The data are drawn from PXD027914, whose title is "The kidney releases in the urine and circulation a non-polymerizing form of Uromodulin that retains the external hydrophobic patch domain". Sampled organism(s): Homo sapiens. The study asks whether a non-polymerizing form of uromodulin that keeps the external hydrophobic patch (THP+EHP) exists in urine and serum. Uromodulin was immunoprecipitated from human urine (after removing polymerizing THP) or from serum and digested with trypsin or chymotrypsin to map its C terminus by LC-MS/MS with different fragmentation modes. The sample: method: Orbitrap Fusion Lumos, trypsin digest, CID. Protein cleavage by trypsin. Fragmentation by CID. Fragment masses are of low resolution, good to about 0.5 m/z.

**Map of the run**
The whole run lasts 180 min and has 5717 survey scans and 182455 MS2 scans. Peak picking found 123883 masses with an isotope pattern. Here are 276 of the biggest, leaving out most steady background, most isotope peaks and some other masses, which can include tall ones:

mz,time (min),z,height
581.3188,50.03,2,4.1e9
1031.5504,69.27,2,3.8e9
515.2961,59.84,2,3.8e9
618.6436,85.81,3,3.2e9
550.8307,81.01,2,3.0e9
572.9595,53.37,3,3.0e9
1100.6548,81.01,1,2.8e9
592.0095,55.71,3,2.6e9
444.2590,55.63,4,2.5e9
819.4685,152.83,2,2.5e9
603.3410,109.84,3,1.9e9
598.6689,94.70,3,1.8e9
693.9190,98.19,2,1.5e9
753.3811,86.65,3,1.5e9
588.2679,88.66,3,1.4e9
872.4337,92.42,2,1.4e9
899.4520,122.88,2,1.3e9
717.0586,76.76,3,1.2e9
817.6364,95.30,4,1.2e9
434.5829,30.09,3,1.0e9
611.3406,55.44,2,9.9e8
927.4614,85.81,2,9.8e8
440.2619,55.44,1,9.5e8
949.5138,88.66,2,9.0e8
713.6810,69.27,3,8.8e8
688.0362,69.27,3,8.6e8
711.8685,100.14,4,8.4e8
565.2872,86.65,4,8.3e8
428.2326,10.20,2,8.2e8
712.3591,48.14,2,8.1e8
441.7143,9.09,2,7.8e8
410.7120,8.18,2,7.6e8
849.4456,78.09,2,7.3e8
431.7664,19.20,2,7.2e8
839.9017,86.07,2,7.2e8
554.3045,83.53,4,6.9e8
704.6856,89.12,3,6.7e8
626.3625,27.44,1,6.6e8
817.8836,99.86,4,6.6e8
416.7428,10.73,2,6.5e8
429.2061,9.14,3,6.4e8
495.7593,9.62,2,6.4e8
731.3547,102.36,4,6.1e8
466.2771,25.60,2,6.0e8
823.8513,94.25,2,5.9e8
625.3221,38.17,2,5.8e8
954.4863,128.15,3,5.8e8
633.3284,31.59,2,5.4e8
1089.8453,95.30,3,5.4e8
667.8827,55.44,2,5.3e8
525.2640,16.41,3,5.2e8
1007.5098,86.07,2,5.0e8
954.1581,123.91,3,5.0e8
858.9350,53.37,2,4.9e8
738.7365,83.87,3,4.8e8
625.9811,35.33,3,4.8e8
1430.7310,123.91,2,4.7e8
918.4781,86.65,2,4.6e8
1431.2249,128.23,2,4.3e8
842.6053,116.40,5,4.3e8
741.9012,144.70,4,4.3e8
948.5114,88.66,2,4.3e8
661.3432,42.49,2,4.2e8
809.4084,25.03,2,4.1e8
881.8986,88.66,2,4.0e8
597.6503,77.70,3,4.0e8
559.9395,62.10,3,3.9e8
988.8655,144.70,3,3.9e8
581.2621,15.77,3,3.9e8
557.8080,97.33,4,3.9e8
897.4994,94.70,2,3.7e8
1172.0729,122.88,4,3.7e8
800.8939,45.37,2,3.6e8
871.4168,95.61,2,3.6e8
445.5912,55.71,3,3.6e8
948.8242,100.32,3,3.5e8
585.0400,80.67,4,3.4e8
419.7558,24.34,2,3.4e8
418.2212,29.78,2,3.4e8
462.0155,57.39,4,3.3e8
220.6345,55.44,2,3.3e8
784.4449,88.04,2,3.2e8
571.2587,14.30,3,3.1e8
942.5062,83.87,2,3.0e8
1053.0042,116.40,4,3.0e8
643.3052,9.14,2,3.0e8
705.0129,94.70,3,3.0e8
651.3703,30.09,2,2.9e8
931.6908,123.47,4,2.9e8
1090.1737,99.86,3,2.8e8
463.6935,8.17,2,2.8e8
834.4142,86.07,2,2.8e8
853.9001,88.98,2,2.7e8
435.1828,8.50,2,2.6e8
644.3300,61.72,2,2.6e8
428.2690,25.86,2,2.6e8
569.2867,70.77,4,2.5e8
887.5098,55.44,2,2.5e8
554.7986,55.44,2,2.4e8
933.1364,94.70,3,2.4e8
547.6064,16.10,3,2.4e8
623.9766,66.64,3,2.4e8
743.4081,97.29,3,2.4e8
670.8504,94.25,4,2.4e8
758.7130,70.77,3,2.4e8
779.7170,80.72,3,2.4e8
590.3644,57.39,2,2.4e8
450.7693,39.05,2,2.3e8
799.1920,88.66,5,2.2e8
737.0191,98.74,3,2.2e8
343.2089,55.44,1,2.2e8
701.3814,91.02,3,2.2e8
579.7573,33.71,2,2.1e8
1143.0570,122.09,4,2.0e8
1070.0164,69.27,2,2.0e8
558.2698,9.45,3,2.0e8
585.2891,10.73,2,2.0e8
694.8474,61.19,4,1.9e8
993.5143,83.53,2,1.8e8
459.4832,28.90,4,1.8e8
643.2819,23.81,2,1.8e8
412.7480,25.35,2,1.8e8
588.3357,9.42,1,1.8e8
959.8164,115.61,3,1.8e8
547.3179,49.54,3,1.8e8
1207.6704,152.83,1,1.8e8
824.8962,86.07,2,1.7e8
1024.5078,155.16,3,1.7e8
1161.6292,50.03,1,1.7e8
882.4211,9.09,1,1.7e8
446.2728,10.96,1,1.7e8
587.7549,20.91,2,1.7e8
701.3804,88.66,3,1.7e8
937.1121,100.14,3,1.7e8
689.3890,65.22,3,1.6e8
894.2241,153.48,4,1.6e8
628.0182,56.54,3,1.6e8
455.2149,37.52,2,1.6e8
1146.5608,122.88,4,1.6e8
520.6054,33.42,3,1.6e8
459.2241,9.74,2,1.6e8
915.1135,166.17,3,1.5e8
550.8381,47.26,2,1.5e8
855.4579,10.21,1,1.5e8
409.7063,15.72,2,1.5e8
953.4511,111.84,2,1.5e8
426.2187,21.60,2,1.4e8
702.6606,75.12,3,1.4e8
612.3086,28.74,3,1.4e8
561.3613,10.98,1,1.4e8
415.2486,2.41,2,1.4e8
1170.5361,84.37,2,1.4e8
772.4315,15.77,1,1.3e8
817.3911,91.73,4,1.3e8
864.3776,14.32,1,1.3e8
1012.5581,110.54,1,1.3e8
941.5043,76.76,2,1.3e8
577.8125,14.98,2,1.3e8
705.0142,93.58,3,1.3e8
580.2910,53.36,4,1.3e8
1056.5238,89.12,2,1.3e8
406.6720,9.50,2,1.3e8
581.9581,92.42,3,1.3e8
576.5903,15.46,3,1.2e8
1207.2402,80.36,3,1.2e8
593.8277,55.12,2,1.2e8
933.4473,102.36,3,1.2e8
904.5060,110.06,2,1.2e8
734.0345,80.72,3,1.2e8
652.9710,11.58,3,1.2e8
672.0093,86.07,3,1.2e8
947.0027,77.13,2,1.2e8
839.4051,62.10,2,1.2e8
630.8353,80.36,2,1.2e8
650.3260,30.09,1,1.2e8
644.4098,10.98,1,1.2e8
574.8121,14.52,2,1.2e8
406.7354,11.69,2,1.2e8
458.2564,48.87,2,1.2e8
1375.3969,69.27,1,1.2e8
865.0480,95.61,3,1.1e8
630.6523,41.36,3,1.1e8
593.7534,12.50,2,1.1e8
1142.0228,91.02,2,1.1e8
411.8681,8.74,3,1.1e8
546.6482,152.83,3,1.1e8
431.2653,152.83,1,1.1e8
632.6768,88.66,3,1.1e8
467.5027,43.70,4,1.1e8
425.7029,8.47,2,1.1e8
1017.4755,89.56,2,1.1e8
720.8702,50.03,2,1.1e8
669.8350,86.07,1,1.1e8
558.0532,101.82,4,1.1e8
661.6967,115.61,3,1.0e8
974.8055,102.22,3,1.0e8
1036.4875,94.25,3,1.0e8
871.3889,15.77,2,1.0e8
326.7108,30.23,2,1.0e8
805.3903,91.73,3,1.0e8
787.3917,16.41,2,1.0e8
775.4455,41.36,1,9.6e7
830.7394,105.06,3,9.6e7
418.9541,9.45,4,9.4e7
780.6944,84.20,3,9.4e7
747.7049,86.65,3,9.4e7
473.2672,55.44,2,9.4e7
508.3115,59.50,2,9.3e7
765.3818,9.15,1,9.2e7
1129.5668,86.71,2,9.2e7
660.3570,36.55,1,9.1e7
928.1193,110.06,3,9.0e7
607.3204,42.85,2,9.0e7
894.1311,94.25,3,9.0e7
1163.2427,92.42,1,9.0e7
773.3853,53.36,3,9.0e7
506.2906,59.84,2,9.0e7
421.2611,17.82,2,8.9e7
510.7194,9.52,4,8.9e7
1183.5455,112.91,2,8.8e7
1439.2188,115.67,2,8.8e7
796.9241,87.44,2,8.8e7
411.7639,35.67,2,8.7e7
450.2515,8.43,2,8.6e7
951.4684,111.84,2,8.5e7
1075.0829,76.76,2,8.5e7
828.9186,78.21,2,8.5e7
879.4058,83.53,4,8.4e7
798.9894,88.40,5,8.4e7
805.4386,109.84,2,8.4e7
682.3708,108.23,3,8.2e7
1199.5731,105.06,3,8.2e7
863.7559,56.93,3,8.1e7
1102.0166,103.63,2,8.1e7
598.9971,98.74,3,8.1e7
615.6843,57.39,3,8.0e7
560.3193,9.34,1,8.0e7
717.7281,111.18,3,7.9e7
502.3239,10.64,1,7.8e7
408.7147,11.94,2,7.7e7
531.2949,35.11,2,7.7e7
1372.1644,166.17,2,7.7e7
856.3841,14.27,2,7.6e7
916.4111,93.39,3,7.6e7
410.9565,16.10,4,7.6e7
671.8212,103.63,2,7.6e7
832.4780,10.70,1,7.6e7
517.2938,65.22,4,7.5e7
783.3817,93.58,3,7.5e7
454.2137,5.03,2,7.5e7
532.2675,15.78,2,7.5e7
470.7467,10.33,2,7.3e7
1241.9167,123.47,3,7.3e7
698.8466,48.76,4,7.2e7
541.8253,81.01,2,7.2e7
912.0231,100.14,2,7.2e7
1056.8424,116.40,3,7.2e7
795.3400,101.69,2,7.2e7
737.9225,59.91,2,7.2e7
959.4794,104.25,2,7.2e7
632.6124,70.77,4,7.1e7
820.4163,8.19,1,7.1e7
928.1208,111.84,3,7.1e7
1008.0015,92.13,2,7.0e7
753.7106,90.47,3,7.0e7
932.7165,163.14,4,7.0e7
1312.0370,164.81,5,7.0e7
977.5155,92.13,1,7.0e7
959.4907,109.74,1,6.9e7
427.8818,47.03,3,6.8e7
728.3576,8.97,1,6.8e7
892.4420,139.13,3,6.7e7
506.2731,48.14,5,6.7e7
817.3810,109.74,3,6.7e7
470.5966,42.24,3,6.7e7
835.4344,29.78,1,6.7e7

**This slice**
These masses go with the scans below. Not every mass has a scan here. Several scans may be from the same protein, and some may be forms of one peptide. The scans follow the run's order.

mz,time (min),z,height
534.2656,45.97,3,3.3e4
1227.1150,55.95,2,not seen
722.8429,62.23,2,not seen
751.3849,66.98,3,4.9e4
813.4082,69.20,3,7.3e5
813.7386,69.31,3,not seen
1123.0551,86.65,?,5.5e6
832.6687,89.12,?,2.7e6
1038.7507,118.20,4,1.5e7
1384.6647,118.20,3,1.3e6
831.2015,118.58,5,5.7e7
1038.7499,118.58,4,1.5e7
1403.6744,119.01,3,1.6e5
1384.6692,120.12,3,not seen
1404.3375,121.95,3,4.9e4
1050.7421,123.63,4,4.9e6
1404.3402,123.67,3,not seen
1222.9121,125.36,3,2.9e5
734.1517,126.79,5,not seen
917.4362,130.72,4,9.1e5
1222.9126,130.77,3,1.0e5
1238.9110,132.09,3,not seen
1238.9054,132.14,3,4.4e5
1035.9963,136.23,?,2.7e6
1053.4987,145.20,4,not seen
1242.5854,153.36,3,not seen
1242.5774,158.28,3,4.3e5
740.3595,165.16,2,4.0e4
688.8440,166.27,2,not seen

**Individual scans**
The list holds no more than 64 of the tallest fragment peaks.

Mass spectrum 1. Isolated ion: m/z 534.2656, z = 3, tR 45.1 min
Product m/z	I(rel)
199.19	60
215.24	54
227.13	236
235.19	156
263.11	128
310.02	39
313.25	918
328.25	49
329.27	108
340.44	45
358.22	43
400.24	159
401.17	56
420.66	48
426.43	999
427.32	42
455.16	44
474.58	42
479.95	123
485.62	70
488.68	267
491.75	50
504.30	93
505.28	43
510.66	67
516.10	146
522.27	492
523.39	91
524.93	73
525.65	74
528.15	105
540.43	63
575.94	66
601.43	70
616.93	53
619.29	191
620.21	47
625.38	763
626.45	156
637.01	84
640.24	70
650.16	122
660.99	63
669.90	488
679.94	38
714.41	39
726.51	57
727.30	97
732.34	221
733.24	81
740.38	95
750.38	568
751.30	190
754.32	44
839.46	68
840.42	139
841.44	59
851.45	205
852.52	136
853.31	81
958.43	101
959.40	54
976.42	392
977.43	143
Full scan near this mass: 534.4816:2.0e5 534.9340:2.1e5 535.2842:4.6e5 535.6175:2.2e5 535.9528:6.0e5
Peptide: YVTSAPMPEPQAPGR
Confidence: firm
Interpreted peaks:
* 235.19 = a2
* 263.11 = b2
* 313.25 = y6 2+
* 329.27 = y3
* 400.24 = y4
* 401.17 = y4 iso1
* 426.43 = y8 2+
* 479.95 = b9-H2O 2+
* 488.68 = b9 2+
* 491.75 = y9 2+
* 504.30 = b5-H2O
* 522.27 = b5
* 523.39 = b5 iso1
* 540.43 = y10 2+
* 575.94 = y11 2+
* 619.29 = b6 or y12 2+
* 625.38 = y6
* 626.45 = y6 iso1
* 637.01 = b12 2+
* 669.90 = y13 2+
* 732.34 = b7-H2O
* 733.24 = b7-H2O iso1
* 750.38 = b7
* 751.30 = b7 iso1
* 754.32 = y7
* 851.45 = y8
* 852.52 = y8 iso1
* 958.43 = b9-H2O
* 959.40 = b9-H2O iso1
* 976.42 = b9
* 977.43 = b9 iso1

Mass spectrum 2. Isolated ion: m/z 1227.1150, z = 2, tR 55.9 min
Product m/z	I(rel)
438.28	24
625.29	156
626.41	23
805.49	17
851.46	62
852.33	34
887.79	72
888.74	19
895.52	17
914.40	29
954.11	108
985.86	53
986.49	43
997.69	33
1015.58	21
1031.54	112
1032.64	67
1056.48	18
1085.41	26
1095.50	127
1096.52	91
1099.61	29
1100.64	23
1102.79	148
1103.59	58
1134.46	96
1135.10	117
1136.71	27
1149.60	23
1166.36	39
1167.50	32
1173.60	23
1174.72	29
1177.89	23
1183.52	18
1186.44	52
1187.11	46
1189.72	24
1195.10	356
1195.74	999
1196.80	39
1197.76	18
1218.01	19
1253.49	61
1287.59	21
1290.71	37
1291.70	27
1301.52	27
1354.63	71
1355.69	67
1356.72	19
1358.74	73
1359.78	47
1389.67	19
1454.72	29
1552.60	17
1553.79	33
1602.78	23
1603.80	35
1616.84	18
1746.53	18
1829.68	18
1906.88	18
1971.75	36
Compared with scan 1, the neutral mass is about 852.44 Da heavier. Recurring here: that scan's y6 and y8. Shifted by that mass: scan 1's b7 to 1602.78 (b15 here).
Peptide: GQPLSPEKYVTSAPM(ox)PEPQAPGR
Confidence: good
Interpreted peaks:
* 625.29 = y6
* 626.41 = y6 iso1
* 851.46 = y8
* 852.33 = y8 iso1
* 985.86 = y18 2+
* 1095.50 = y10
* 1096.52 = y10 iso1
* 1099.61 = b10
* 1100.64 = b10 iso1
* 1102.79 = b21-H2O 2+
* 1134.46 = y21 2+
* 1149.60 = y11-NH3
* 1189.72 = y22-H2O 2+
* 1253.49 = y12
* 1287.59 = b12
* 1354.63 = y13
* 1355.69 = y13 iso1
* 1358.74 = b13
* 1359.78 = b13 iso1
* 1602.78 = b15

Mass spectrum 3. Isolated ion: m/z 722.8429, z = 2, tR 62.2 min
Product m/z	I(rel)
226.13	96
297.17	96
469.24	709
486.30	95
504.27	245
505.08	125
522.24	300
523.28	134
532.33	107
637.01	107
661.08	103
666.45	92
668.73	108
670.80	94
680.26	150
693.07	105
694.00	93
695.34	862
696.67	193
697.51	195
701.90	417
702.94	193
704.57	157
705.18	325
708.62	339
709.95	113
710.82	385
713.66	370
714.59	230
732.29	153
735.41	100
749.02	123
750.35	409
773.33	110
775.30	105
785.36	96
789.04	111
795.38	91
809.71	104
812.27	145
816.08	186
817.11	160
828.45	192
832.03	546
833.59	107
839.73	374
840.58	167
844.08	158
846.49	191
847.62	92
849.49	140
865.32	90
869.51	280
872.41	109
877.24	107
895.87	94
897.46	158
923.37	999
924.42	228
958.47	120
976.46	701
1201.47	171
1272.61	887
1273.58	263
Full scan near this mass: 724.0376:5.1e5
Relative to scan 1, the neutral mass is about 156.10 Da lighter. Recurring here: that scan's b5, b7 and b9. Shifted by that mass: scan 1's y6 to 469.24 (y5 here), y8 to 695.34 (y7 here).
Peptide: YVTSAPMPEPQAPG
Confidence: good
Interpreted peaks:
* 226.13 = y3-H2O
* 469.24 = y5
* 504.27 = b5-H2O
* 522.24 = b5
* 523.28 = b5 iso1
* 695.34 = y7
* 713.66 = p-H2O 2+
* 732.29 = b7-H2O
* 750.35 = b7
* 923.37 = y9
* 924.42 = y9 iso1
* 958.47 = b9-H2O
* 976.46 = b9
* 1201.47 = b11
* 1272.61 = b12
* 1273.58 = b12 iso1

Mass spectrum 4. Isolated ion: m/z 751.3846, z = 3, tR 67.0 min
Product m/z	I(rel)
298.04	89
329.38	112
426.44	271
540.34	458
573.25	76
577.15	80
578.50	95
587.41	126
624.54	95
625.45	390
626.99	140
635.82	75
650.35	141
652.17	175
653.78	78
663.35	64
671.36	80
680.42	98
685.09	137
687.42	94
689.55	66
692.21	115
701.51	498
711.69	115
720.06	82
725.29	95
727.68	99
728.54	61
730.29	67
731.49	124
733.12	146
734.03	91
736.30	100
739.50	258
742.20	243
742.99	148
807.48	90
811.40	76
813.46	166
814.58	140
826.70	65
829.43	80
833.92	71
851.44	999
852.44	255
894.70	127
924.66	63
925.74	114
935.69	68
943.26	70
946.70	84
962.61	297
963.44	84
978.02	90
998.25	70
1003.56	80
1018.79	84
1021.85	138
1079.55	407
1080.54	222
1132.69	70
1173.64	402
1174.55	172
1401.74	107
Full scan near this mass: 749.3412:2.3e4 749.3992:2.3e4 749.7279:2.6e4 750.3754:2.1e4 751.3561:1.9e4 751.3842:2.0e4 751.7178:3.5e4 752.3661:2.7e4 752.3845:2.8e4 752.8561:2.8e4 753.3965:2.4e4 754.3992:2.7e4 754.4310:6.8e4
Relative to scan 1, the neutral mass is about 651.36 Da heavier. Recurring here: that scan's y6, y8, y8 2+ and y10 2+. Shifted by that mass, divided by the ion's charge: that scan's b5 to 1173.64 (b11 here), b7 to 1401.74 (b13 here), b12 2+ to 962.61 (b18 2+ here).
Peptide: PLSPEKYVTSAPMPEPQAPGR
Confidence: good
Interpreted peaks:
* 298.04 = b3
* 426.44 = y8 2+
* 540.34 = y10 2+
* 577.15 = y16 3+
* 578.50 = b11-H2O 2+
* 587.41 = b11 2+
* 625.45 = y6
* 626.99 = b12-H2O 2+
* 635.82 = b12 2+
* 701.51 = b13 2+
* 736.30 = y7-H2O
* 851.44 = y8
* 852.44 = y8 iso1
* 962.61 = b18 2+
* 978.02 = y18 2+
* 1021.85 = y19 2+
* 1079.55 = y10
* 1080.54 = y10 iso1
* 1173.64 = b11
* 1174.55 = b11 iso1
* 1401.74 = b13

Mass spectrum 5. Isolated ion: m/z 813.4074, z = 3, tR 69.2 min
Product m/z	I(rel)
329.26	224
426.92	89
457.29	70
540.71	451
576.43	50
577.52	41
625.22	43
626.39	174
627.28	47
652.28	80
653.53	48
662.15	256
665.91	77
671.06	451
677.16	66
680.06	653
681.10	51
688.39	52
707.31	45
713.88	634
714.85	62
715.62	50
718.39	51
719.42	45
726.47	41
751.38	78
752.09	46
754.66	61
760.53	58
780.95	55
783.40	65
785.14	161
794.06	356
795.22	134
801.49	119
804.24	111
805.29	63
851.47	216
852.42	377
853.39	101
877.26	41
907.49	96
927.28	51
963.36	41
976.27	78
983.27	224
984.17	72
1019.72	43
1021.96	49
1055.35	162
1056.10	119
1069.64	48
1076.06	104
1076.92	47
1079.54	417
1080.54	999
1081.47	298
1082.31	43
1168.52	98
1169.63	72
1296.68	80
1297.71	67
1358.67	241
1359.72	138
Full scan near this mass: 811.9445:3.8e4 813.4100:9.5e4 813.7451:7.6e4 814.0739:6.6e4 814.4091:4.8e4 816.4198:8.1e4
Relative to scan 4, this peptide measures about 186.07 Da heavier. Recurring here: that scan's y8 2+, y10 2+ and y19 2+. Moved by the same mass, divided by the ion's charge: that scan's b11 2+ to 680.06 (b13 2+ here), b13 2+ to 794.06 (b15 2+ here), b18 2+ to 1055.35 (b20 2+ here).
Peptide: GQPLSPEKYVTSAPMPEPQ(deam)APGR
Confidence: fair
Interpreted peaks:
* 329.26 = y3
* 426.92 = y8 2+
* 540.71 = y10 2+
* 576.43 = y11 2+
* 626.39 = y6
* 627.28 = y6 iso1
* 680.06 = b13 2+
* 785.14 = b15-H2O 2+
* 794.06 = b15 2+
* 801.49 = y15 2+
* 852.42 = y8
* 853.39 = y8 iso1
* 1021.96 = y19 2+
* 1055.35 = b20 2+
* 1069.64 = y20-H2O 2+
* 1080.54 = y10
* 1081.47 = y10 iso1
* 1358.67 = b13
* 1359.72 = b13 iso1

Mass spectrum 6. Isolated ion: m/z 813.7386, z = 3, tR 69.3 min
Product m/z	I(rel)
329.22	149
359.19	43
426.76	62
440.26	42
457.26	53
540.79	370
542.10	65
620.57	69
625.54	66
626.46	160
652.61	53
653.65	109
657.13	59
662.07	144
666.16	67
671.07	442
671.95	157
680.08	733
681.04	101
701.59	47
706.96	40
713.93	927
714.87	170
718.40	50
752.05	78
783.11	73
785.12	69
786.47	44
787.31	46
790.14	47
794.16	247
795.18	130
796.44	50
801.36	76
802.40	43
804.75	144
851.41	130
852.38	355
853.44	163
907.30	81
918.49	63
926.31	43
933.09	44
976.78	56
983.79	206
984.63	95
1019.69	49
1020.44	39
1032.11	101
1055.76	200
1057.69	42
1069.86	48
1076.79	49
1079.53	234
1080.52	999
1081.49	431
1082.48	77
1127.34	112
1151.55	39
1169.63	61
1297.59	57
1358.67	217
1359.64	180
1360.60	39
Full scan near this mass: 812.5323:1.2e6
Peptide: GQPLSPEKYVTSAPMPEPQ(deam)APGR picked at isotope +1
Confidence: fair
Lower-ranked matches: GQ(deam)PLSPEKYVTSAPMPEPQ(deam)APGR (speculative)
Either deamidation, or the instrument picked a heavier isotope.
Interpreted peaks for the first candidate:
* 329.22 = y3
* 426.76 = y8 2+
* 540.79 = y10 2+
* 626.46 = y6
* 680.08 = b13 2+
* 794.16 = b15 2+
* 801.36 = y15 2+
* 852.38 = y8
* 853.44 = y8 iso1
* 907.30 = b17 2+
* 1055.76 = b20 2+
* 1080.52 = y10
* 1081.49 = y10 iso1
* 1127.34 = y21 2+
* 1151.55 = y11
* 1358.67 = b13
* 1359.64 = b13 iso1

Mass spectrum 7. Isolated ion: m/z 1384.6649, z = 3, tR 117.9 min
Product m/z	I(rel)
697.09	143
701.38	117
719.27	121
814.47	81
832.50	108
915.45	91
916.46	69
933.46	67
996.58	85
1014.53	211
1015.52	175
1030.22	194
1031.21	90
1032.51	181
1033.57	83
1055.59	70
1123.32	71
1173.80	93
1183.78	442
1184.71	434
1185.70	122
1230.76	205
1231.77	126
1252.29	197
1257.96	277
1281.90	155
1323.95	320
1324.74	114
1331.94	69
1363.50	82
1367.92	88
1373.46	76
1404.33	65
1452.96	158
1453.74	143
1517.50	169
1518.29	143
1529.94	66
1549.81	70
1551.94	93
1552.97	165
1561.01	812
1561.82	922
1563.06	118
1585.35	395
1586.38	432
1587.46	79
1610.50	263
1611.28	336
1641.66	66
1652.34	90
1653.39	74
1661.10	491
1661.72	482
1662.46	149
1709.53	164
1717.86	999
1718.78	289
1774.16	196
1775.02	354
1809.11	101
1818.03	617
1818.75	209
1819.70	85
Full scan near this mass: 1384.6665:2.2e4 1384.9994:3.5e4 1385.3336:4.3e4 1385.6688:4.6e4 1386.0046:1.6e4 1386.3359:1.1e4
Peptide: YFAHSILTVSEEEWNTGETYTCVVAHEALPNRVTER
Confidence: good
Interpreted peaks:
* 697.09 = y12 2+
* 701.38 = b6-H2O
* 719.27 = b6
* 814.47 = b7-H2O
* 832.50 = b7
* 915.45 = b8-H2O
* 933.46 = b8
* 1014.53 = b9-H2O
* 1030.22 = y18 2+
* 1032.51 = b9
* 1033.57 = b9 iso1
* 1055.59 = y9
* 1123.32 = y20 2+
* 1173.80 = y21 2+
* 1257.96 = y33 3+
* 1281.90 = b22 2+
* 1323.95 = y23 2+
* 1452.96 = y25 2+
* 1517.50 = y26 2+
* 1551.94 = y27-H2O 2+
* 1561.01 = y27 2+
* 1610.50 = y28 2+
* 1641.66 = b29 2+
* 1661.10 = y29 2+
* 1774.16 = y31 2+

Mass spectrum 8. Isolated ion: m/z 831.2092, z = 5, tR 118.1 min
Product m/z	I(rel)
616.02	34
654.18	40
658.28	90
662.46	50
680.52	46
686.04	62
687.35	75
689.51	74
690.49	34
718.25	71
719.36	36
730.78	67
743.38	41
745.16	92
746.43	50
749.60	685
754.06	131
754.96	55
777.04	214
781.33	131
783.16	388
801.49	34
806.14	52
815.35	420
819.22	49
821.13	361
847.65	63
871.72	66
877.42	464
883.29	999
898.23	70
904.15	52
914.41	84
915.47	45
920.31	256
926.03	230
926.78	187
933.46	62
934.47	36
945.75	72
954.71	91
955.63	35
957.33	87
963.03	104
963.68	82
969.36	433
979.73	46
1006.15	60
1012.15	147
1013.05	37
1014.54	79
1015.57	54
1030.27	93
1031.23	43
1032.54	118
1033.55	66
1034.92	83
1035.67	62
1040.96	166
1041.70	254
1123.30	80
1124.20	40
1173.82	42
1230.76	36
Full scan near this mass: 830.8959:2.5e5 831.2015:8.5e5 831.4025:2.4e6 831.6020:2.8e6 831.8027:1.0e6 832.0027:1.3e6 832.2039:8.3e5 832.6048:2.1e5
Same neutral mass as scan 7, in a different charge state and at about the same time. Shared peaks include that scan's b8, b9, y18 2+, y20 2+ and y21 2+.
Peptide: YFAHSILTVSEEEWNTGETYTCVVAHEALPNRVTER
Confidence: good
Interpreted peaks:
* 754.06 = b13 2+
* 783.16 = y21 3+
* 821.13 = y22 3+
* 926.03 = y24 3+
* 933.46 = b8
* 934.47 = b8 iso1
* 954.71 = b16 2+
* 1012.15 = y26 3+
* 1014.54 = b9-H2O
* 1015.57 = b9-H2O iso1
* 1030.27 = y18 2+
* 1032.54 = b9
* 1033.55 = b9 iso1
* 1040.96 = y27 3+
* 1123.30 = y20 2+
* 1173.82 = y21 2+

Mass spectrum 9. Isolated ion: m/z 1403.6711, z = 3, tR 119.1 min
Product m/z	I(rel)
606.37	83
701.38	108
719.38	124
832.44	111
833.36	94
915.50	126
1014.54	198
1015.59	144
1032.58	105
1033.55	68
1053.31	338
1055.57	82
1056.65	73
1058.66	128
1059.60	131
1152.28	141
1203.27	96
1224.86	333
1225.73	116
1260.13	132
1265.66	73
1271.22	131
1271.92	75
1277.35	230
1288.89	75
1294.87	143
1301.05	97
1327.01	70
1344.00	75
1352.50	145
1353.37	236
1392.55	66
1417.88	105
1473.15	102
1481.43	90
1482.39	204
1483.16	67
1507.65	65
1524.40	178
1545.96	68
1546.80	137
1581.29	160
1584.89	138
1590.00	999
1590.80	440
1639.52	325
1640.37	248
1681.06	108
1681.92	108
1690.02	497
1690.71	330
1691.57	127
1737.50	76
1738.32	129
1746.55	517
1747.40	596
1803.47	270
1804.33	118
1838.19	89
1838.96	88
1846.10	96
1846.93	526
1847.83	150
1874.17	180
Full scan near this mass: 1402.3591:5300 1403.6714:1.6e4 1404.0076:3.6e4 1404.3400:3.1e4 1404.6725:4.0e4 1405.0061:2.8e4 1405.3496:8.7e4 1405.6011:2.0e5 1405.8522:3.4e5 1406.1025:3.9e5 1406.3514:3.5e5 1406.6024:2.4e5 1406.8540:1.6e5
Relative to scan 7, the neutral mass is about 57.02 Da heavier. Shared peaks include scan 7's b6, b7, b9 and y9. Moved by the same mass, divided by the ion's charge: that scan's y18 2+ to 1058.66, y23 2+ to 1352.50, y25 2+ to 1481.43, y26 2+ to 1545.96.
Peptide: YFAHSILTVSEEEWNTGETYTC(cam)VVAHEALPNRVTER
Confidence: good
Interpreted peaks:
* 606.37 = b5
* 701.38 = b6-H2O
* 719.38 = b6
* 832.44 = b7
* 915.50 = b8-H2O
* 1014.54 = b9-H2O
* 1015.59 = b9-H2O iso1
* 1032.58 = b9
* 1033.55 = b9 iso1
* 1055.57 = y9
* 1058.66 = y18 2+
* 1301.05 = b22-H2O 2+
* 1352.50 = y23 2+
* 1392.55 = y12
* 1481.43 = y25 2+
* 1545.96 = y26 2+
* 1846.10 = y32 2+

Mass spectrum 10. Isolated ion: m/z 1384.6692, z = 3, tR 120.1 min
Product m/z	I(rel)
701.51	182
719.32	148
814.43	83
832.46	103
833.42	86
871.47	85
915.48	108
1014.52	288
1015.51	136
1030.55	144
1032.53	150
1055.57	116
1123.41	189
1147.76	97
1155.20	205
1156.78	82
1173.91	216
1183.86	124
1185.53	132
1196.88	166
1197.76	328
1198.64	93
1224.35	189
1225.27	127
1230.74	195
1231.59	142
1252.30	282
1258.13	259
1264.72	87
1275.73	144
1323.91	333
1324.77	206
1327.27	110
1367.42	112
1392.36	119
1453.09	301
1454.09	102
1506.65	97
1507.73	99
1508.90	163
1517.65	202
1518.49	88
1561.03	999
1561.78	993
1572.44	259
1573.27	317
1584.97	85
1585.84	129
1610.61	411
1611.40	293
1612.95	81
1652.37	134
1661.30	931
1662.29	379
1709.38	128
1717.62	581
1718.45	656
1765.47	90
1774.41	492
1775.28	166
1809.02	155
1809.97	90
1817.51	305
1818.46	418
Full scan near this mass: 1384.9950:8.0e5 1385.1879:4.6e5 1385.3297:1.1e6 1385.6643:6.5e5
Same precursor as scan 7, but 2 min later. The peaks in common include that scan's y9, y20 2+, y21 2+, y23 2+, y25 2+, y26 2+, y27 2+ and y28 2+.
Peptide: YFAHSILTVSEEEWNTGETYTCVVAHEALPNRVTER
Confidence: good
Interpreted peaks:
* 719.32 = b6
* 814.43 = b7-H2O
* 832.46 = b7
* 871.47 = y7
* 915.48 = b8-H2O
* 1014.52 = b9-H2O
* 1015.51 = b9-H2O iso1
* 1032.53 = b9
* 1055.57 = y9
* 1123.41 = y20 2+
* 1173.91 = y21 2+
* 1323.91 = y23 2+
* 1453.09 = y25 2+
* 1506.65 = b13
* 1507.73 = b13 iso1
* 1517.65 = y26 2+
* 1561.03 = y27 2+
* 1584.97 = b28 2+
* 1610.61 = y28 2+
* 1717.62 = y30 2+
* 1817.51 = y32 2+

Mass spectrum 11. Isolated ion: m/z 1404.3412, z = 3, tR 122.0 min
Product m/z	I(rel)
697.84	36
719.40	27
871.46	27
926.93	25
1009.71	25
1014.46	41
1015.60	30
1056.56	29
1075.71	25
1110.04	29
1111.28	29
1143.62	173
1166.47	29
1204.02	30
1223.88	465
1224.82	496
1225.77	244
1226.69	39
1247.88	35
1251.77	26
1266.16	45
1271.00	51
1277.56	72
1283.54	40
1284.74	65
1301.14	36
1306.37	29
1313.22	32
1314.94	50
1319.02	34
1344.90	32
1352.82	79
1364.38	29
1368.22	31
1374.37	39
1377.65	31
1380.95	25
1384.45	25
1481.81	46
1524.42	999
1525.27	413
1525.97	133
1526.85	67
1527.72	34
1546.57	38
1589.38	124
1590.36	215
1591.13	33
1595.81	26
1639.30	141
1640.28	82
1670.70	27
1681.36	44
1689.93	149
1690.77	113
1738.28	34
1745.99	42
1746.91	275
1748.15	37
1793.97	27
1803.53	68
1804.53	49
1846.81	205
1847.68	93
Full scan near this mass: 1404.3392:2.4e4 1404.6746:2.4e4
Peptide: YFAHSILTVSEEEWNTGETYTC(cam)VVAHEALPN(deam)RVTER picked at isotope +1
Confidence: tentative
Lower-ranked matches: YFAHSILTVSEEEWN(deam)TGETYTC(cam)VVAHEALPNRVTER picked at isotope +1 (speculative); YFAHSILTVSEEEWN(deam)TGETYTC(cam)VVAHEALPN(deam)RVTER (speculative)
Either deamidation, or the instrument picked a heavier isotope.
Interpreted peaks for the first candidate:
* 719.40 = b6
* 1014.46 = b9-H2O
* 1015.60 = b9-H2O iso1
* 1056.56 = y9
* 1352.82 = y23 2+
* 1377.65 = b12
* 1481.81 = y25 2+
* 1589.38 = y27 2+
* 1639.30 = y28 2+
* 1689.93 = y29 2+
* 1846.81 = y32 2+

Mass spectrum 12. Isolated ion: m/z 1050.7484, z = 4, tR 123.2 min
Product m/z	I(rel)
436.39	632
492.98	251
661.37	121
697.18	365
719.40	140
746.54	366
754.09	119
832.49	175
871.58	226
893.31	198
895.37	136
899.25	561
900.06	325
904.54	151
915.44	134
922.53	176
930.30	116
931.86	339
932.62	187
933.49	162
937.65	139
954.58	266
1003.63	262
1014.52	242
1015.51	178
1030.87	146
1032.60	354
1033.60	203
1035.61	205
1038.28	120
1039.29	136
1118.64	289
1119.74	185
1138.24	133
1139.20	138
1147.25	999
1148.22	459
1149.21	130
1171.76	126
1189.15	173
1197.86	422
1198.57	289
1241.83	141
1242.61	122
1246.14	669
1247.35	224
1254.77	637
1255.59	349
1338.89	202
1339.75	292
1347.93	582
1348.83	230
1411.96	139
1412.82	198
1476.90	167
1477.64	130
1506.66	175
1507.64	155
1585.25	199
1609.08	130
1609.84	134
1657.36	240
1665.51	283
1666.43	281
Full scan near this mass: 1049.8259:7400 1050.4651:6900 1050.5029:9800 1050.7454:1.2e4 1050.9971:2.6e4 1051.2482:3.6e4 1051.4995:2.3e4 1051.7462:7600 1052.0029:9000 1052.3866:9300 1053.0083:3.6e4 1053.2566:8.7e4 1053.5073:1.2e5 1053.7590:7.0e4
Against scan 9, this peptide measures about 9.03 Da lighter. The peaks in common include scan 9's b6, b7 and b9. Moved by the same mass, divided by the ion's charge: that scan's y23 2+ to 1347.93, y25 2+ to 1476.90.
Peptide: YFAHSILTVSEEEWNTGETYTC(triox)VVAHEALPNRVTER
Confidence: good
Interpreted peaks:
* 436.39 = y7 2+
* 492.98 = y8 2+
* 661.37 = y11 2+
* 697.18 = y12 2+ or y18-H2O 3+
* 719.40 = b6
* 754.09 = b13 2+
* 832.49 = b7
* 871.58 = y7 or y15 2+
* 899.25 = y23 3+
* 915.44 = b8-H2O
* 954.58 = b16 2+
* 1003.63 = y17 2+
* 1014.52 = b9-H2O
* 1015.51 = b9-H2O iso1
* 1032.60 = b9
* 1033.60 = b9 iso1
* 1118.64 = y19 2+
* 1138.24 = y20-H2O 2+
* 1147.25 = y20 2+
* 1197.86 = y21 2+
* 1254.77 = y22 2+
* 1347.93 = y23 2+
* 1411.96 = y24 2+
* 1476.90 = y25 2+
* 1506.66 = b13
* 1507.64 = b13 iso1
* 1609.08 = b28 2+
* 1665.51 = b29 2+

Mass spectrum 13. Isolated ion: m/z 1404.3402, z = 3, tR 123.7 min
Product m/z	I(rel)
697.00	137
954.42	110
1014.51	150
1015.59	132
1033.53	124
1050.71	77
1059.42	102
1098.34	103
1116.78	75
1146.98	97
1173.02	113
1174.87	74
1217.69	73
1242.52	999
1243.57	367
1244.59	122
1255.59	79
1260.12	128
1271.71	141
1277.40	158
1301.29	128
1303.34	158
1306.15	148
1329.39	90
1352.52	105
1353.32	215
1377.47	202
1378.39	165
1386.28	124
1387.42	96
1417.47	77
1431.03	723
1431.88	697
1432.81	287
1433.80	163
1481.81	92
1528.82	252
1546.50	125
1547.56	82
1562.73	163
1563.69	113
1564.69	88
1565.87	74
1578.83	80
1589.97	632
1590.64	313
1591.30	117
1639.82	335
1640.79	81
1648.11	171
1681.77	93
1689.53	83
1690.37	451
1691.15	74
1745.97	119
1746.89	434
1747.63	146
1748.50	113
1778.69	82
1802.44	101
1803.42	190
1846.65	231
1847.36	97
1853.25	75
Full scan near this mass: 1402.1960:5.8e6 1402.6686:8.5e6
Peptide: YFAHSILTVSEEEWN(deam)TGETYTC(cam)VVAHEALPN(deam)RVTER
Confidence: speculative
Interpreted peaks:
* 1014.51 = b9-H2O
* 1059.42 = y18 2+
* 1098.34 = b19 2+
* 1260.12 = y22 2+
* 1277.40 = y33 3+
* 1353.32 = y23 2+
* 1377.47 = b12
* 1378.39 = b12 iso1
* 1417.47 = y24 2+
* 1546.50 = y26 2+
* 1589.97 = y27 2+
* 1639.82 = y28 2+
* 1690.37 = y29 2+
* 1746.89 = y30 2+
* 1803.42 = y31 2+
* 1847.36 = y32 2+

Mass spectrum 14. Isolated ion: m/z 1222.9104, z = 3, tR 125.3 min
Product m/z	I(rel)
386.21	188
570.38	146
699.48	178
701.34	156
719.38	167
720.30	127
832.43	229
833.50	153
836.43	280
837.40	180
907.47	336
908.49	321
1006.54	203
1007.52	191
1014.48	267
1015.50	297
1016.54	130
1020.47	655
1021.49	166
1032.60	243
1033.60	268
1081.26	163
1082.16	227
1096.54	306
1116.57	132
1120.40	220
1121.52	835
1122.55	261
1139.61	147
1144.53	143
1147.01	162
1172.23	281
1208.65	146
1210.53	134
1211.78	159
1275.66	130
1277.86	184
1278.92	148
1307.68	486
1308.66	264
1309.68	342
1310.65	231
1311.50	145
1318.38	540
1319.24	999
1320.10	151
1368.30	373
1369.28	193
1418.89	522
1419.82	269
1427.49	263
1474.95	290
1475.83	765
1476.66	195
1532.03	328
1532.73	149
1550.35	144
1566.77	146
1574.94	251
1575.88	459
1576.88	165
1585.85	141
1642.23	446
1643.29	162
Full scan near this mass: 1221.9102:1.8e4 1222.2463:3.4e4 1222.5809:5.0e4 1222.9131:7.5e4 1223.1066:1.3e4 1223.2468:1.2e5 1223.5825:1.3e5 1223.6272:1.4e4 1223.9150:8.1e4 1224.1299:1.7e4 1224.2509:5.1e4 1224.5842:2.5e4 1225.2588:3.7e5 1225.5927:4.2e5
Relative to scan 7, the neutral mass is about 485.26 Da lighter. Shared peaks include scan 7's b6, b7 and b9. Moved by the same mass, divided by the ion's charge: scan 7's y9 to 570.38 (y5 here), y23 2+ to 1081.26 (y19 2+ here), y25 2+ to 1210.53 (y21 2+ here), y27 2+ to 1318.38 (y23 2+ here).
Peptide: YFAHSILTVSEEEWNTGETYTCVVAHEALPNR
Confidence: good
Interpreted peaks:
* 386.21 = y3
* 570.38 = y5
* 699.48 = y6
* 701.34 = b6-H2O
* 719.38 = b6
* 832.43 = b7
* 833.50 = b7 iso1
* 836.43 = y7
* 837.40 = y7 iso1
* 907.47 = y8
* 1006.54 = y9
* 1014.48 = b9-H2O
* 1032.60 = b9
* 1081.26 = y19 2+
* 1208.65 = y11
* 1210.53 = y21 2+
* 1309.68 = y12
* 1310.65 = y12 iso1
* 1318.38 = y23 2+
* 1474.95 = y26 2+
* 1475.83 = b26-H2O 2+
* 1574.94 = y28 2+
* 1575.88 = b28-H2O 2+

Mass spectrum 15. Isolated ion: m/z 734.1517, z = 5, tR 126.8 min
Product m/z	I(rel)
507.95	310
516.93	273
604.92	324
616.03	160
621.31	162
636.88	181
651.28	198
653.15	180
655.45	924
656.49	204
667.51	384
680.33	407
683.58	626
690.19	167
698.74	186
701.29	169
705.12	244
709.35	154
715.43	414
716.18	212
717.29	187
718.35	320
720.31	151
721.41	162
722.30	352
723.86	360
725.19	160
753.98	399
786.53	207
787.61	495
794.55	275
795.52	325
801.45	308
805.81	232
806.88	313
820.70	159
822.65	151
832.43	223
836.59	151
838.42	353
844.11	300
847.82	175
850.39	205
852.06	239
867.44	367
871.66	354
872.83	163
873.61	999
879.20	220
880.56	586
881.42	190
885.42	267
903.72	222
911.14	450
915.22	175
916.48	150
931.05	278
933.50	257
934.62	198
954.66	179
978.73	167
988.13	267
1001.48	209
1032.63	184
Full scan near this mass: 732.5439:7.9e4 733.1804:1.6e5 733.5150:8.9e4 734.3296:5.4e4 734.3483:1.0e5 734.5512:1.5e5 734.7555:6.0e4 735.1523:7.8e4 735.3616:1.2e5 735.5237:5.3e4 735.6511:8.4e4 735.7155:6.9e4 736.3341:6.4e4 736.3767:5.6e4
The same neutral mass as scan 14, at another charge, but 2 min later. The peaks in common include scan 14's b7, b9 and y7.
Peptide: YFAHSILTVSEEEWNTGETYTCVVAHEALPNR
Confidence: good
Interpreted peaks:
* 516.93 = b9 2+
* 701.29 = b6-H2O
* 753.98 = b13 2+
* 832.43 = b7
* 836.59 = y7
* 880.56 = y16 2+
* 931.05 = y17 2+
* 933.50 = b8
* 954.66 = b16 2+
* 988.13 = y18 2+
* 1032.63 = b9

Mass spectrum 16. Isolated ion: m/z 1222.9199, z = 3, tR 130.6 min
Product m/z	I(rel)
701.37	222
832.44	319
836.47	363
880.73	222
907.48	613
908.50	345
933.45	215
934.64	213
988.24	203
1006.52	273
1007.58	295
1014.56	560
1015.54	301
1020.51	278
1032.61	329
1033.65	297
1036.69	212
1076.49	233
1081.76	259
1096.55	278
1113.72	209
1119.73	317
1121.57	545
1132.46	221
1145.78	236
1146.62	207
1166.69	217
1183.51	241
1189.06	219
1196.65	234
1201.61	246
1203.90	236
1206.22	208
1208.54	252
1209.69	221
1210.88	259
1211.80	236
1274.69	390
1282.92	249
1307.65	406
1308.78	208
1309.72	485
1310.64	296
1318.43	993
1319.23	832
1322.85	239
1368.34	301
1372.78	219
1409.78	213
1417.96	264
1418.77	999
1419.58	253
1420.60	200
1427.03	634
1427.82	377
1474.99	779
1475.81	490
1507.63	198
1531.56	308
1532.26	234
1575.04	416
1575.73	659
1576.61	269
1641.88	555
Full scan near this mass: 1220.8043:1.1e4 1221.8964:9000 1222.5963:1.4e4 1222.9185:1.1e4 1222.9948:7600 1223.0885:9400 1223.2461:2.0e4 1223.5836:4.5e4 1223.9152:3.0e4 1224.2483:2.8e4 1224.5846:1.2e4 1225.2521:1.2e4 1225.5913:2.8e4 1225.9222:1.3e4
Same neutral mass as scan 15, at another charge, but 4 min later. Recurring here: scan 15's b7, b8, b9, y7, y16 2+ and y18 2+.
Peptide: YFAHSILTVSEEEWNTGETYTCVVAHEALPNR
Confidence: firm
Interpreted peaks:
* 701.37 = b6-H2O
* 832.44 = b7
* 836.47 = y7
* 880.73 = y16 2+
* 907.48 = y8
* 908.50 = y8 iso1
* 933.45 = b8
* 988.24 = y18 2+
* 1006.52 = y9
* 1014.56 = b9-H2O
* 1015.54 = b9-H2O iso1
* 1032.61 = b9
* 1119.73 = y30 3+ or b10
* 1145.78 = y20 2+
* 1208.54 = y11
* 1209.69 = y11 iso1
* 1274.69 = y22 2+
* 1309.72 = y12
* 1310.64 = y12 iso1
* 1318.43 = y23 2+
* 1474.99 = y26 2+
* 1531.56 = y27 2+
* 1575.04 = y28 2+

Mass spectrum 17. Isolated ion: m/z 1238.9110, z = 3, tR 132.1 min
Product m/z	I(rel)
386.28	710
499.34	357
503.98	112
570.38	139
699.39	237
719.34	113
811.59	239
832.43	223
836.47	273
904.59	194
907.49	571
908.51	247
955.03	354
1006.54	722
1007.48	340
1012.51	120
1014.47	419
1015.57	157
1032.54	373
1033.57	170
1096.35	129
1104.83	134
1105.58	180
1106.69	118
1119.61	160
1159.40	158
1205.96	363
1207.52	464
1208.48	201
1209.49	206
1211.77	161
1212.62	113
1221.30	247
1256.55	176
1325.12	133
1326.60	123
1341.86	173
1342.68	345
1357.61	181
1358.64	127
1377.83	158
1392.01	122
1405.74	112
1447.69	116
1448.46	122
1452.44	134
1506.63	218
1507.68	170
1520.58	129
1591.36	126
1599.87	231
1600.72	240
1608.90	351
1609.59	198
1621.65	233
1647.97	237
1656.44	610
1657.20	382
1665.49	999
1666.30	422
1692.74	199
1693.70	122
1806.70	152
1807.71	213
Relative to scan 16, the neutral mass is about 47.97 Da heavier. Recurring here: scan 16's b7, b9, y7, y8 and y9. Shifted by that mass, divided by the ion's charge: that scan's y11 to 1256.55, y12 to 1357.61, y16 2+ to 904.59.
Peptide: YFAHSILTVSEEEWNTGETYTC(triox)VVAHEALPNR
Confidence: good
Interpreted peaks:
* 386.28 = y3
* 499.34 = y4
* 503.98 = y9 2+
* 570.38 = y5
* 699.39 = y6
* 719.34 = b6
* 811.59 = y14 2+
* 832.43 = b7
* 836.47 = y7
* 904.59 = y16 2+
* 907.49 = y8
* 908.51 = y8 iso1
* 955.03 = y17 2+
* 1006.54 = y9
* 1007.48 = y9 iso1
* 1014.47 = b9-H2O
* 1015.57 = b9-H2O iso1
* 1032.54 = b9
* 1033.57 = b9 iso1
* 1105.58 = y10
* 1106.69 = y10 iso1
* 1119.61 = b10
* 1221.30 = b21-H2O 2+
* 1256.55 = y11
* 1357.61 = y12
* 1358.64 = y12 iso1
* 1377.83 = b12
* 1392.01 = y24 2+
* 1506.63 = b13
* 1507.68 = b13 iso1
* 1520.58 = y13
* 1599.87 = b28-H2O 2+
* 1608.90 = b28 2+
* 1621.65 = y14
* 1656.44 = b29-H2O 2+
* 1665.49 = b29 2+
* 1692.74 = b14
* 1693.70 = b14 iso1
* 1806.70 = b15
* 1807.71 = y16

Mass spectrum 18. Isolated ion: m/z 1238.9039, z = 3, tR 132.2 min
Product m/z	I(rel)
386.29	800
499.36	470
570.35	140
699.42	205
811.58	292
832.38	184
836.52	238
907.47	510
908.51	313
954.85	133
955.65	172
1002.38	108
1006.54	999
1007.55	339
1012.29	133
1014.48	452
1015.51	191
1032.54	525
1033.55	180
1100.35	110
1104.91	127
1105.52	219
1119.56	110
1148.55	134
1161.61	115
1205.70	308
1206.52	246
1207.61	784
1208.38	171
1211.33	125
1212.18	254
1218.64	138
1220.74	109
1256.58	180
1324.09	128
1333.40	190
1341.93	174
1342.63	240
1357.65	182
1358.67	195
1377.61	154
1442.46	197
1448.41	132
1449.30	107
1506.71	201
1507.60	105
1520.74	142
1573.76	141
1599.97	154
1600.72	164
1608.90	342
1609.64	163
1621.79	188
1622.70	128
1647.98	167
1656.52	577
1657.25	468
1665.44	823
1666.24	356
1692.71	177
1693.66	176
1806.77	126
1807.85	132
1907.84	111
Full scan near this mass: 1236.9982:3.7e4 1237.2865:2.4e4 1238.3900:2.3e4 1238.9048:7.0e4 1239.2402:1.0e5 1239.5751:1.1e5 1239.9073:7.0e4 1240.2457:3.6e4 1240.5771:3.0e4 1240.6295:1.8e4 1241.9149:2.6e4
The same precursor as scan 17 and at about the same time. The peaks in common include scan 17's y7, y8, y9, y11, y12, y13, y14 and y14 2+.
Peptide: YFAHSILTVSEEEWNTGETYTC(triox)VVAHEALPNR
Confidence: good
Interpreted peaks:
* 386.29 = y3
* 499.36 = y4
* 570.35 = y5
* 699.42 = y6
* 811.58 = y14 2+
* 832.38 = b7
* 836.52 = y7
* 907.47 = y8
* 908.51 = y8 iso1
* 954.85 = y17 2+ or b16 2+
* 1006.54 = y9
* 1007.55 = y9 iso1
* 1012.29 = y18 2+
* 1014.48 = b9-H2O
* 1015.51 = b9-H2O iso1
* 1032.54 = b9
* 1033.55 = b9 iso1
* 1104.91 = y19 2+
* 1119.56 = b10
* 1256.58 = y11
* 1341.93 = y23 2+
* 1357.65 = y12
* 1377.61 = b12
* 1442.46 = y25 2+
* 1506.71 = b13
* 1507.60 = b13 iso1
* 1520.74 = y13
* 1608.90 = b28 2+
* 1621.79 = y14
* 1622.70 = y14 iso1
* 1656.52 = b29-H2O 2+
* 1665.44 = b29 2+
* 1692.71 = b14
* 1693.66 = b14 iso1
* 1806.77 = b15
* 1907.84 = b16

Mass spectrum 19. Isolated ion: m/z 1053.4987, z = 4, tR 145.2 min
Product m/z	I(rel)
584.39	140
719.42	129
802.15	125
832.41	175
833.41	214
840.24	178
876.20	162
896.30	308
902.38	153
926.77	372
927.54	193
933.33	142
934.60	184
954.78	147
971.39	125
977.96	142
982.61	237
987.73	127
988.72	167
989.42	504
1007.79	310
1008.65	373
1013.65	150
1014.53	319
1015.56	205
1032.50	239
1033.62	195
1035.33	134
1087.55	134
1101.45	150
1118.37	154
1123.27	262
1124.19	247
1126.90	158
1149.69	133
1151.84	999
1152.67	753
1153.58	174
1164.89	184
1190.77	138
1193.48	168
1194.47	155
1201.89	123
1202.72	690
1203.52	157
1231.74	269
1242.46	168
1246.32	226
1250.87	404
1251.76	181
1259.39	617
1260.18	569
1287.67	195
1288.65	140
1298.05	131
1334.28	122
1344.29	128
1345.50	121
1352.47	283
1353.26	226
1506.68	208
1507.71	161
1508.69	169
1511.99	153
Compared with scan 9, the neutral mass is about 1.97 Da heavier. Shared peaks include that scan's b6, b7 and b9.
Peptide: YFAHSILTVSEEEWN(deam)TGETYTC(cam)VVAHEALPN(deam)RVTER
Confidence: tentative
Lower-ranked matches: YFAHSILTVSEEEWNTGETYTC(cam)VVAHEALPN(deam)RVTER picked at isotope +1 (speculative)
Either deamidation, or the instrument picked a heavier isotope.
Interpreted peaks for the first candidate:
* 719.42 = b6
* 832.41 = b7
* 933.33 = b8
* 988.72 = y25 3+
* 1008.65 = y17 2+
* 1014.53 = b9-H2O
* 1015.56 = b9-H2O iso1
* 1032.50 = b9
* 1033.62 = b9 iso1
* 1151.84 = y20 2+
* 1202.72 = y21 2+ or y31 3+
* 1506.68 = b13
* 1507.71 = b13 iso1

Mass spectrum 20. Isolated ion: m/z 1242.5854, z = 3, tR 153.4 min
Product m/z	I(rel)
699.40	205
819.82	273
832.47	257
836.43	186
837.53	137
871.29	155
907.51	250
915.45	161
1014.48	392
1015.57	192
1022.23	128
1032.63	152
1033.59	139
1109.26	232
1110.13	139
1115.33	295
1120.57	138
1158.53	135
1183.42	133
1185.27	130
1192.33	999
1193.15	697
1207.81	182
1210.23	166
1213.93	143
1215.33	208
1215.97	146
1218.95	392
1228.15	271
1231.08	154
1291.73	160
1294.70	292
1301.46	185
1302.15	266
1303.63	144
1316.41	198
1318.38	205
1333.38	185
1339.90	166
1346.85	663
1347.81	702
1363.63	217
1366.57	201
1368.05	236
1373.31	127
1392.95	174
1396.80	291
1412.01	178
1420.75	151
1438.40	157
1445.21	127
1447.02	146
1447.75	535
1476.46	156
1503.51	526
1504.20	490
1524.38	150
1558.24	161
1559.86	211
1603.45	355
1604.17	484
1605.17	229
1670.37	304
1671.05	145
Peptide: YFAHSILTVSEEEWN(deam)TGETYTC(cam)VVAHEALPNR picked at isotope +1
Confidence: good
Interpreted peaks:
* 699.40 = y6
* 832.47 = b7
* 836.43 = y7
* 907.51 = y8
* 915.45 = b8-H2O
* 1014.48 = b9-H2O
* 1015.57 = b9-H2O iso1
* 1032.63 = b9
* 1303.63 = y22 2+
* 1346.85 = y23 2+
* 1366.57 = y12
* 1396.80 = y24 2+
* 1445.21 = b25 2+
* 1447.02 = y25 2+
* 1503.51 = y26 2+
* 1604.17 = y28 2+
* 1670.37 = b29 2+

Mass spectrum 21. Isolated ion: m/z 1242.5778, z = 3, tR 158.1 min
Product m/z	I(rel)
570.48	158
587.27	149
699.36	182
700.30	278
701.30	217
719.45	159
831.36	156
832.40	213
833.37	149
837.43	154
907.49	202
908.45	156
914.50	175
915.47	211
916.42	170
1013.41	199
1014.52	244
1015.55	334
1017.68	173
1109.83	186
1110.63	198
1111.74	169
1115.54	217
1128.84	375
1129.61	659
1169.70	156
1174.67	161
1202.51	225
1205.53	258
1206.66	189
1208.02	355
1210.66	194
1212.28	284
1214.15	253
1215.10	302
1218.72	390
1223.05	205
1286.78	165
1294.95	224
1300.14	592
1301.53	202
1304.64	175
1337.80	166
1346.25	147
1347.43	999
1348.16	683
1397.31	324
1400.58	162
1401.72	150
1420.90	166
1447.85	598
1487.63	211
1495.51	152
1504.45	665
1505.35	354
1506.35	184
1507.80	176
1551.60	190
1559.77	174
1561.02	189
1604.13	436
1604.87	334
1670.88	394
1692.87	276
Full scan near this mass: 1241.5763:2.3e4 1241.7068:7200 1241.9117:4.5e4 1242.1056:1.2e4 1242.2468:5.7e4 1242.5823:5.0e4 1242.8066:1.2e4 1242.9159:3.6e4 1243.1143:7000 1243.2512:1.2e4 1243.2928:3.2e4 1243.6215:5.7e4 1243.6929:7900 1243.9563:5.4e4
Relative to scan 16, the neutral mass is about 58.97 Da heavier. Shared peaks include scan 16's b7. Moved by the same mass, divided by the ion's charge: that scan's y18 2+ to 1017.68, y23 2+ to 1347.43, y26 2+ to 1504.45, y27 2+ to 1561.02, y28 2+ to 1604.13.
Peptide: YFAHSILTVSEEEWN(deam)TGETYTC(cam)VVAHEALPN(deam)R
Confidence: fair
Interpreted peaks:
* 700.30 = y6
* 719.45 = b6
* 832.40 = b7
* 837.43 = y7
* 915.47 = b8-H2O
* 1014.52 = b9-H2O
* 1017.68 = y18 2+
* 1110.63 = y19 2+
* 1301.53 = b22-H2O 2+
* 1347.43 = y23 2+
* 1397.31 = y24 2+
* 1400.58 = b24-H2O 2+
* 1447.85 = y25 2+
* 1504.45 = y26 2+
* 1561.02 = y27 2+
* 1604.13 = y28 2+
* 1692.87 = b14

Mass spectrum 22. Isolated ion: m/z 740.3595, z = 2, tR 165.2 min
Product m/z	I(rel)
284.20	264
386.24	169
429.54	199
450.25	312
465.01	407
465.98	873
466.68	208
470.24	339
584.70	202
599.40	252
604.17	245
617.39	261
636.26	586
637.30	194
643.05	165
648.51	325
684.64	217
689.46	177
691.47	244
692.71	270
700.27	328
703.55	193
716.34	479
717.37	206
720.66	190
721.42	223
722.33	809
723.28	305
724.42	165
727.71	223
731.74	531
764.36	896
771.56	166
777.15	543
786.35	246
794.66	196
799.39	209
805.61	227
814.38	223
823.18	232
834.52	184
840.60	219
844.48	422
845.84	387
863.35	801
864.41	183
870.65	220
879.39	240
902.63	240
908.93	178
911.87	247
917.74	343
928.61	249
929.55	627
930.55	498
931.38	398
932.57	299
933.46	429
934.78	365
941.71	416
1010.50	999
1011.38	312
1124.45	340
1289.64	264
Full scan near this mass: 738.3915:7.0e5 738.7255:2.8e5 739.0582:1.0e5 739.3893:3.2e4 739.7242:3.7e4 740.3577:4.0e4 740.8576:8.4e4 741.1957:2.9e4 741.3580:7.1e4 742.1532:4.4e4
Peptide: SPADVFVQWM(ox)QR
Confidence: firm
Interpreted peaks:
* 450.25 = y3
* 470.24 = b5
* 617.39 = b6
* 636.26 = y4
* 637.30 = y4 iso1
* 648.51 = y10 2+
* 716.34 = b7
* 717.37 = b7 iso1
* 731.74 = p-H2O 2+
* 764.36 = y5
* 844.48 = b8
* 863.35 = y6
* 864.41 = y6 iso1
* 1010.50 = y7
* 1011.38 = y7 iso1

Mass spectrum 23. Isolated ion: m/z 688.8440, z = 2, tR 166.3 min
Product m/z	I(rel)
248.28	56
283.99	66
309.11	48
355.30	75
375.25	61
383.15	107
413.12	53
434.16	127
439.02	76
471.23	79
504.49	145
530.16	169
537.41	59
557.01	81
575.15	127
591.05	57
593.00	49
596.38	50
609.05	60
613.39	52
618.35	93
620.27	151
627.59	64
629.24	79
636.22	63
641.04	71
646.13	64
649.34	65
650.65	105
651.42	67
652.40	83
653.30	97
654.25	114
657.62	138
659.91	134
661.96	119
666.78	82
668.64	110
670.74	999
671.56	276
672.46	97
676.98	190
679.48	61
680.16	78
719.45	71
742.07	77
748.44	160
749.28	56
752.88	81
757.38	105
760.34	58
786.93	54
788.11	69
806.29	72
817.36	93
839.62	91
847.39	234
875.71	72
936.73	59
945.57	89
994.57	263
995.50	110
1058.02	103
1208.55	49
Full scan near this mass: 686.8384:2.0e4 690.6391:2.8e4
Peptide: PADVFVQWMQR
Confidence: firm
Interpreted peaks:
* 283.99 = b3
* 355.30 = a4
* 383.15 = b4
* 434.16 = y3
* 530.16 = b5
* 620.27 = y4
* 629.24 = b6
* 748.44 = y5
* 749.28 = y5 iso1
* 757.38 = b7
* 847.39 = y6
* 994.57 = y7
* 995.50 = y7 iso1
* 1208.55 = y9

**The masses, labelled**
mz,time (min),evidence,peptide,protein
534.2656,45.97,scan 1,YVTSAPMPEPQAPGR,IGHM (or a close relative)
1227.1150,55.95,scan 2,GQPLSPEKYVTSAPM(ox)PEPQAPGR,IGHM
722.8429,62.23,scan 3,YVTSAPMPEPQAPG,IGHM (or a close relative)
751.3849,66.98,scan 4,PLSPEKYVTSAPMPEPQAPGR,IGHM (or a close relative)
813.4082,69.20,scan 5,GQPLSPEKYVTSAPMPEPQ(deam)APGR (uncertain),"IGHM, if the peptide is right"
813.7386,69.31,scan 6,GQPLSPEKYVTSAPMPEPQ(deam)APGR picked at isotope +1 (uncertain),IGHM
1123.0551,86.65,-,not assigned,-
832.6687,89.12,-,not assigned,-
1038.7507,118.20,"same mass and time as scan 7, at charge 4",YFAHSILTVSEEEWNTGETYTCVVAHEALPNRVTER,IGHM
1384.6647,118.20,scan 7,YFAHSILTVSEEEWNTGETYTCVVAHEALPNRVTER,IGHM
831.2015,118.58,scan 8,YFAHSILTVSEEEWNTGETYTCVVAHEALPNRVTER,IGHM
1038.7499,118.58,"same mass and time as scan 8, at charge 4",YFAHSILTVSEEEWNTGETYTCVVAHEALPNRVTER,IGHM
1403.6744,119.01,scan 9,YFAHSILTVSEEEWNTGETYTC(cam)VVAHEALPNRVTER,IGHM
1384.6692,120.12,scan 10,YFAHSILTVSEEEWNTGETYTCVVAHEALPNRVTER,IGHM
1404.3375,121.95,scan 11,YFAHSILTVSEEEWNTGETYTC(cam)VVAHEALPN(deam)RVTER picked at isotope +1 (uncertain),IGHM
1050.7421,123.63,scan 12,YFAHSILTVSEEEWNTGETYTC(triox)VVAHEALPNRVTER,IGHM
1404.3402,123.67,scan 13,YFAHSILTVSEEEWN(deam)TGETYTC(cam)VVAHEALPN(deam)RVTER (only a guess),"IGHM, if the peptide is right"
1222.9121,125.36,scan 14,YFAHSILTVSEEEWNTGETYTCVVAHEALPNR,IGHM
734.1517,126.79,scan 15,YFAHSILTVSEEEWNTGETYTCVVAHEALPNR,IGHM
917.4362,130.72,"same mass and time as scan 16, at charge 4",YFAHSILTVSEEEWNTGETYTCVVAHEALPNR,IGHM
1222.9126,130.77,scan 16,YFAHSILTVSEEEWNTGETYTCVVAHEALPNR,IGHM
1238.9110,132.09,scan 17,YFAHSILTVSEEEWNTGETYTC(triox)VVAHEALPNR,IGHM
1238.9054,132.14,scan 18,YFAHSILTVSEEEWNTGETYTC(triox)VVAHEALPNR,IGHM
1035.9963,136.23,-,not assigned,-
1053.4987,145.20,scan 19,YFAHSILTVSEEEWN(deam)TGETYTC(cam)VVAHEALPN(deam)RVTER (uncertain),"IGHM, if the peptide is right"
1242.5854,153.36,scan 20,YFAHSILTVSEEEWN(deam)TGETYTC(cam)VVAHEALPNR picked at isotope +1,IGHM
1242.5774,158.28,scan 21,YFAHSILTVSEEEWN(deam)TGETYTC(cam)VVAHEALPN(deam)R (uncertain),"IGHM, if the peptide is right"
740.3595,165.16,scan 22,SPADVFVQWM(ox)QR,IGHM (or a close relative)
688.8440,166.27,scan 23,PADVFVQWMQR,IGHM (or a close relative)

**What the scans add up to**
- Scans 1, 2, 3, 4, 6, 7, 8, 9, 10, 11, 12, 14, 15, 16, 17, 18, 20, 22 and 23: 8 peptides of Immunoglobulin heavy constant mu (IGHM, P01871). These scans cover residues 357-427 of its 474 residues. 5 of the peptides could also come from a close relative. Scans 5, 13, 19 and 21 may belong here too.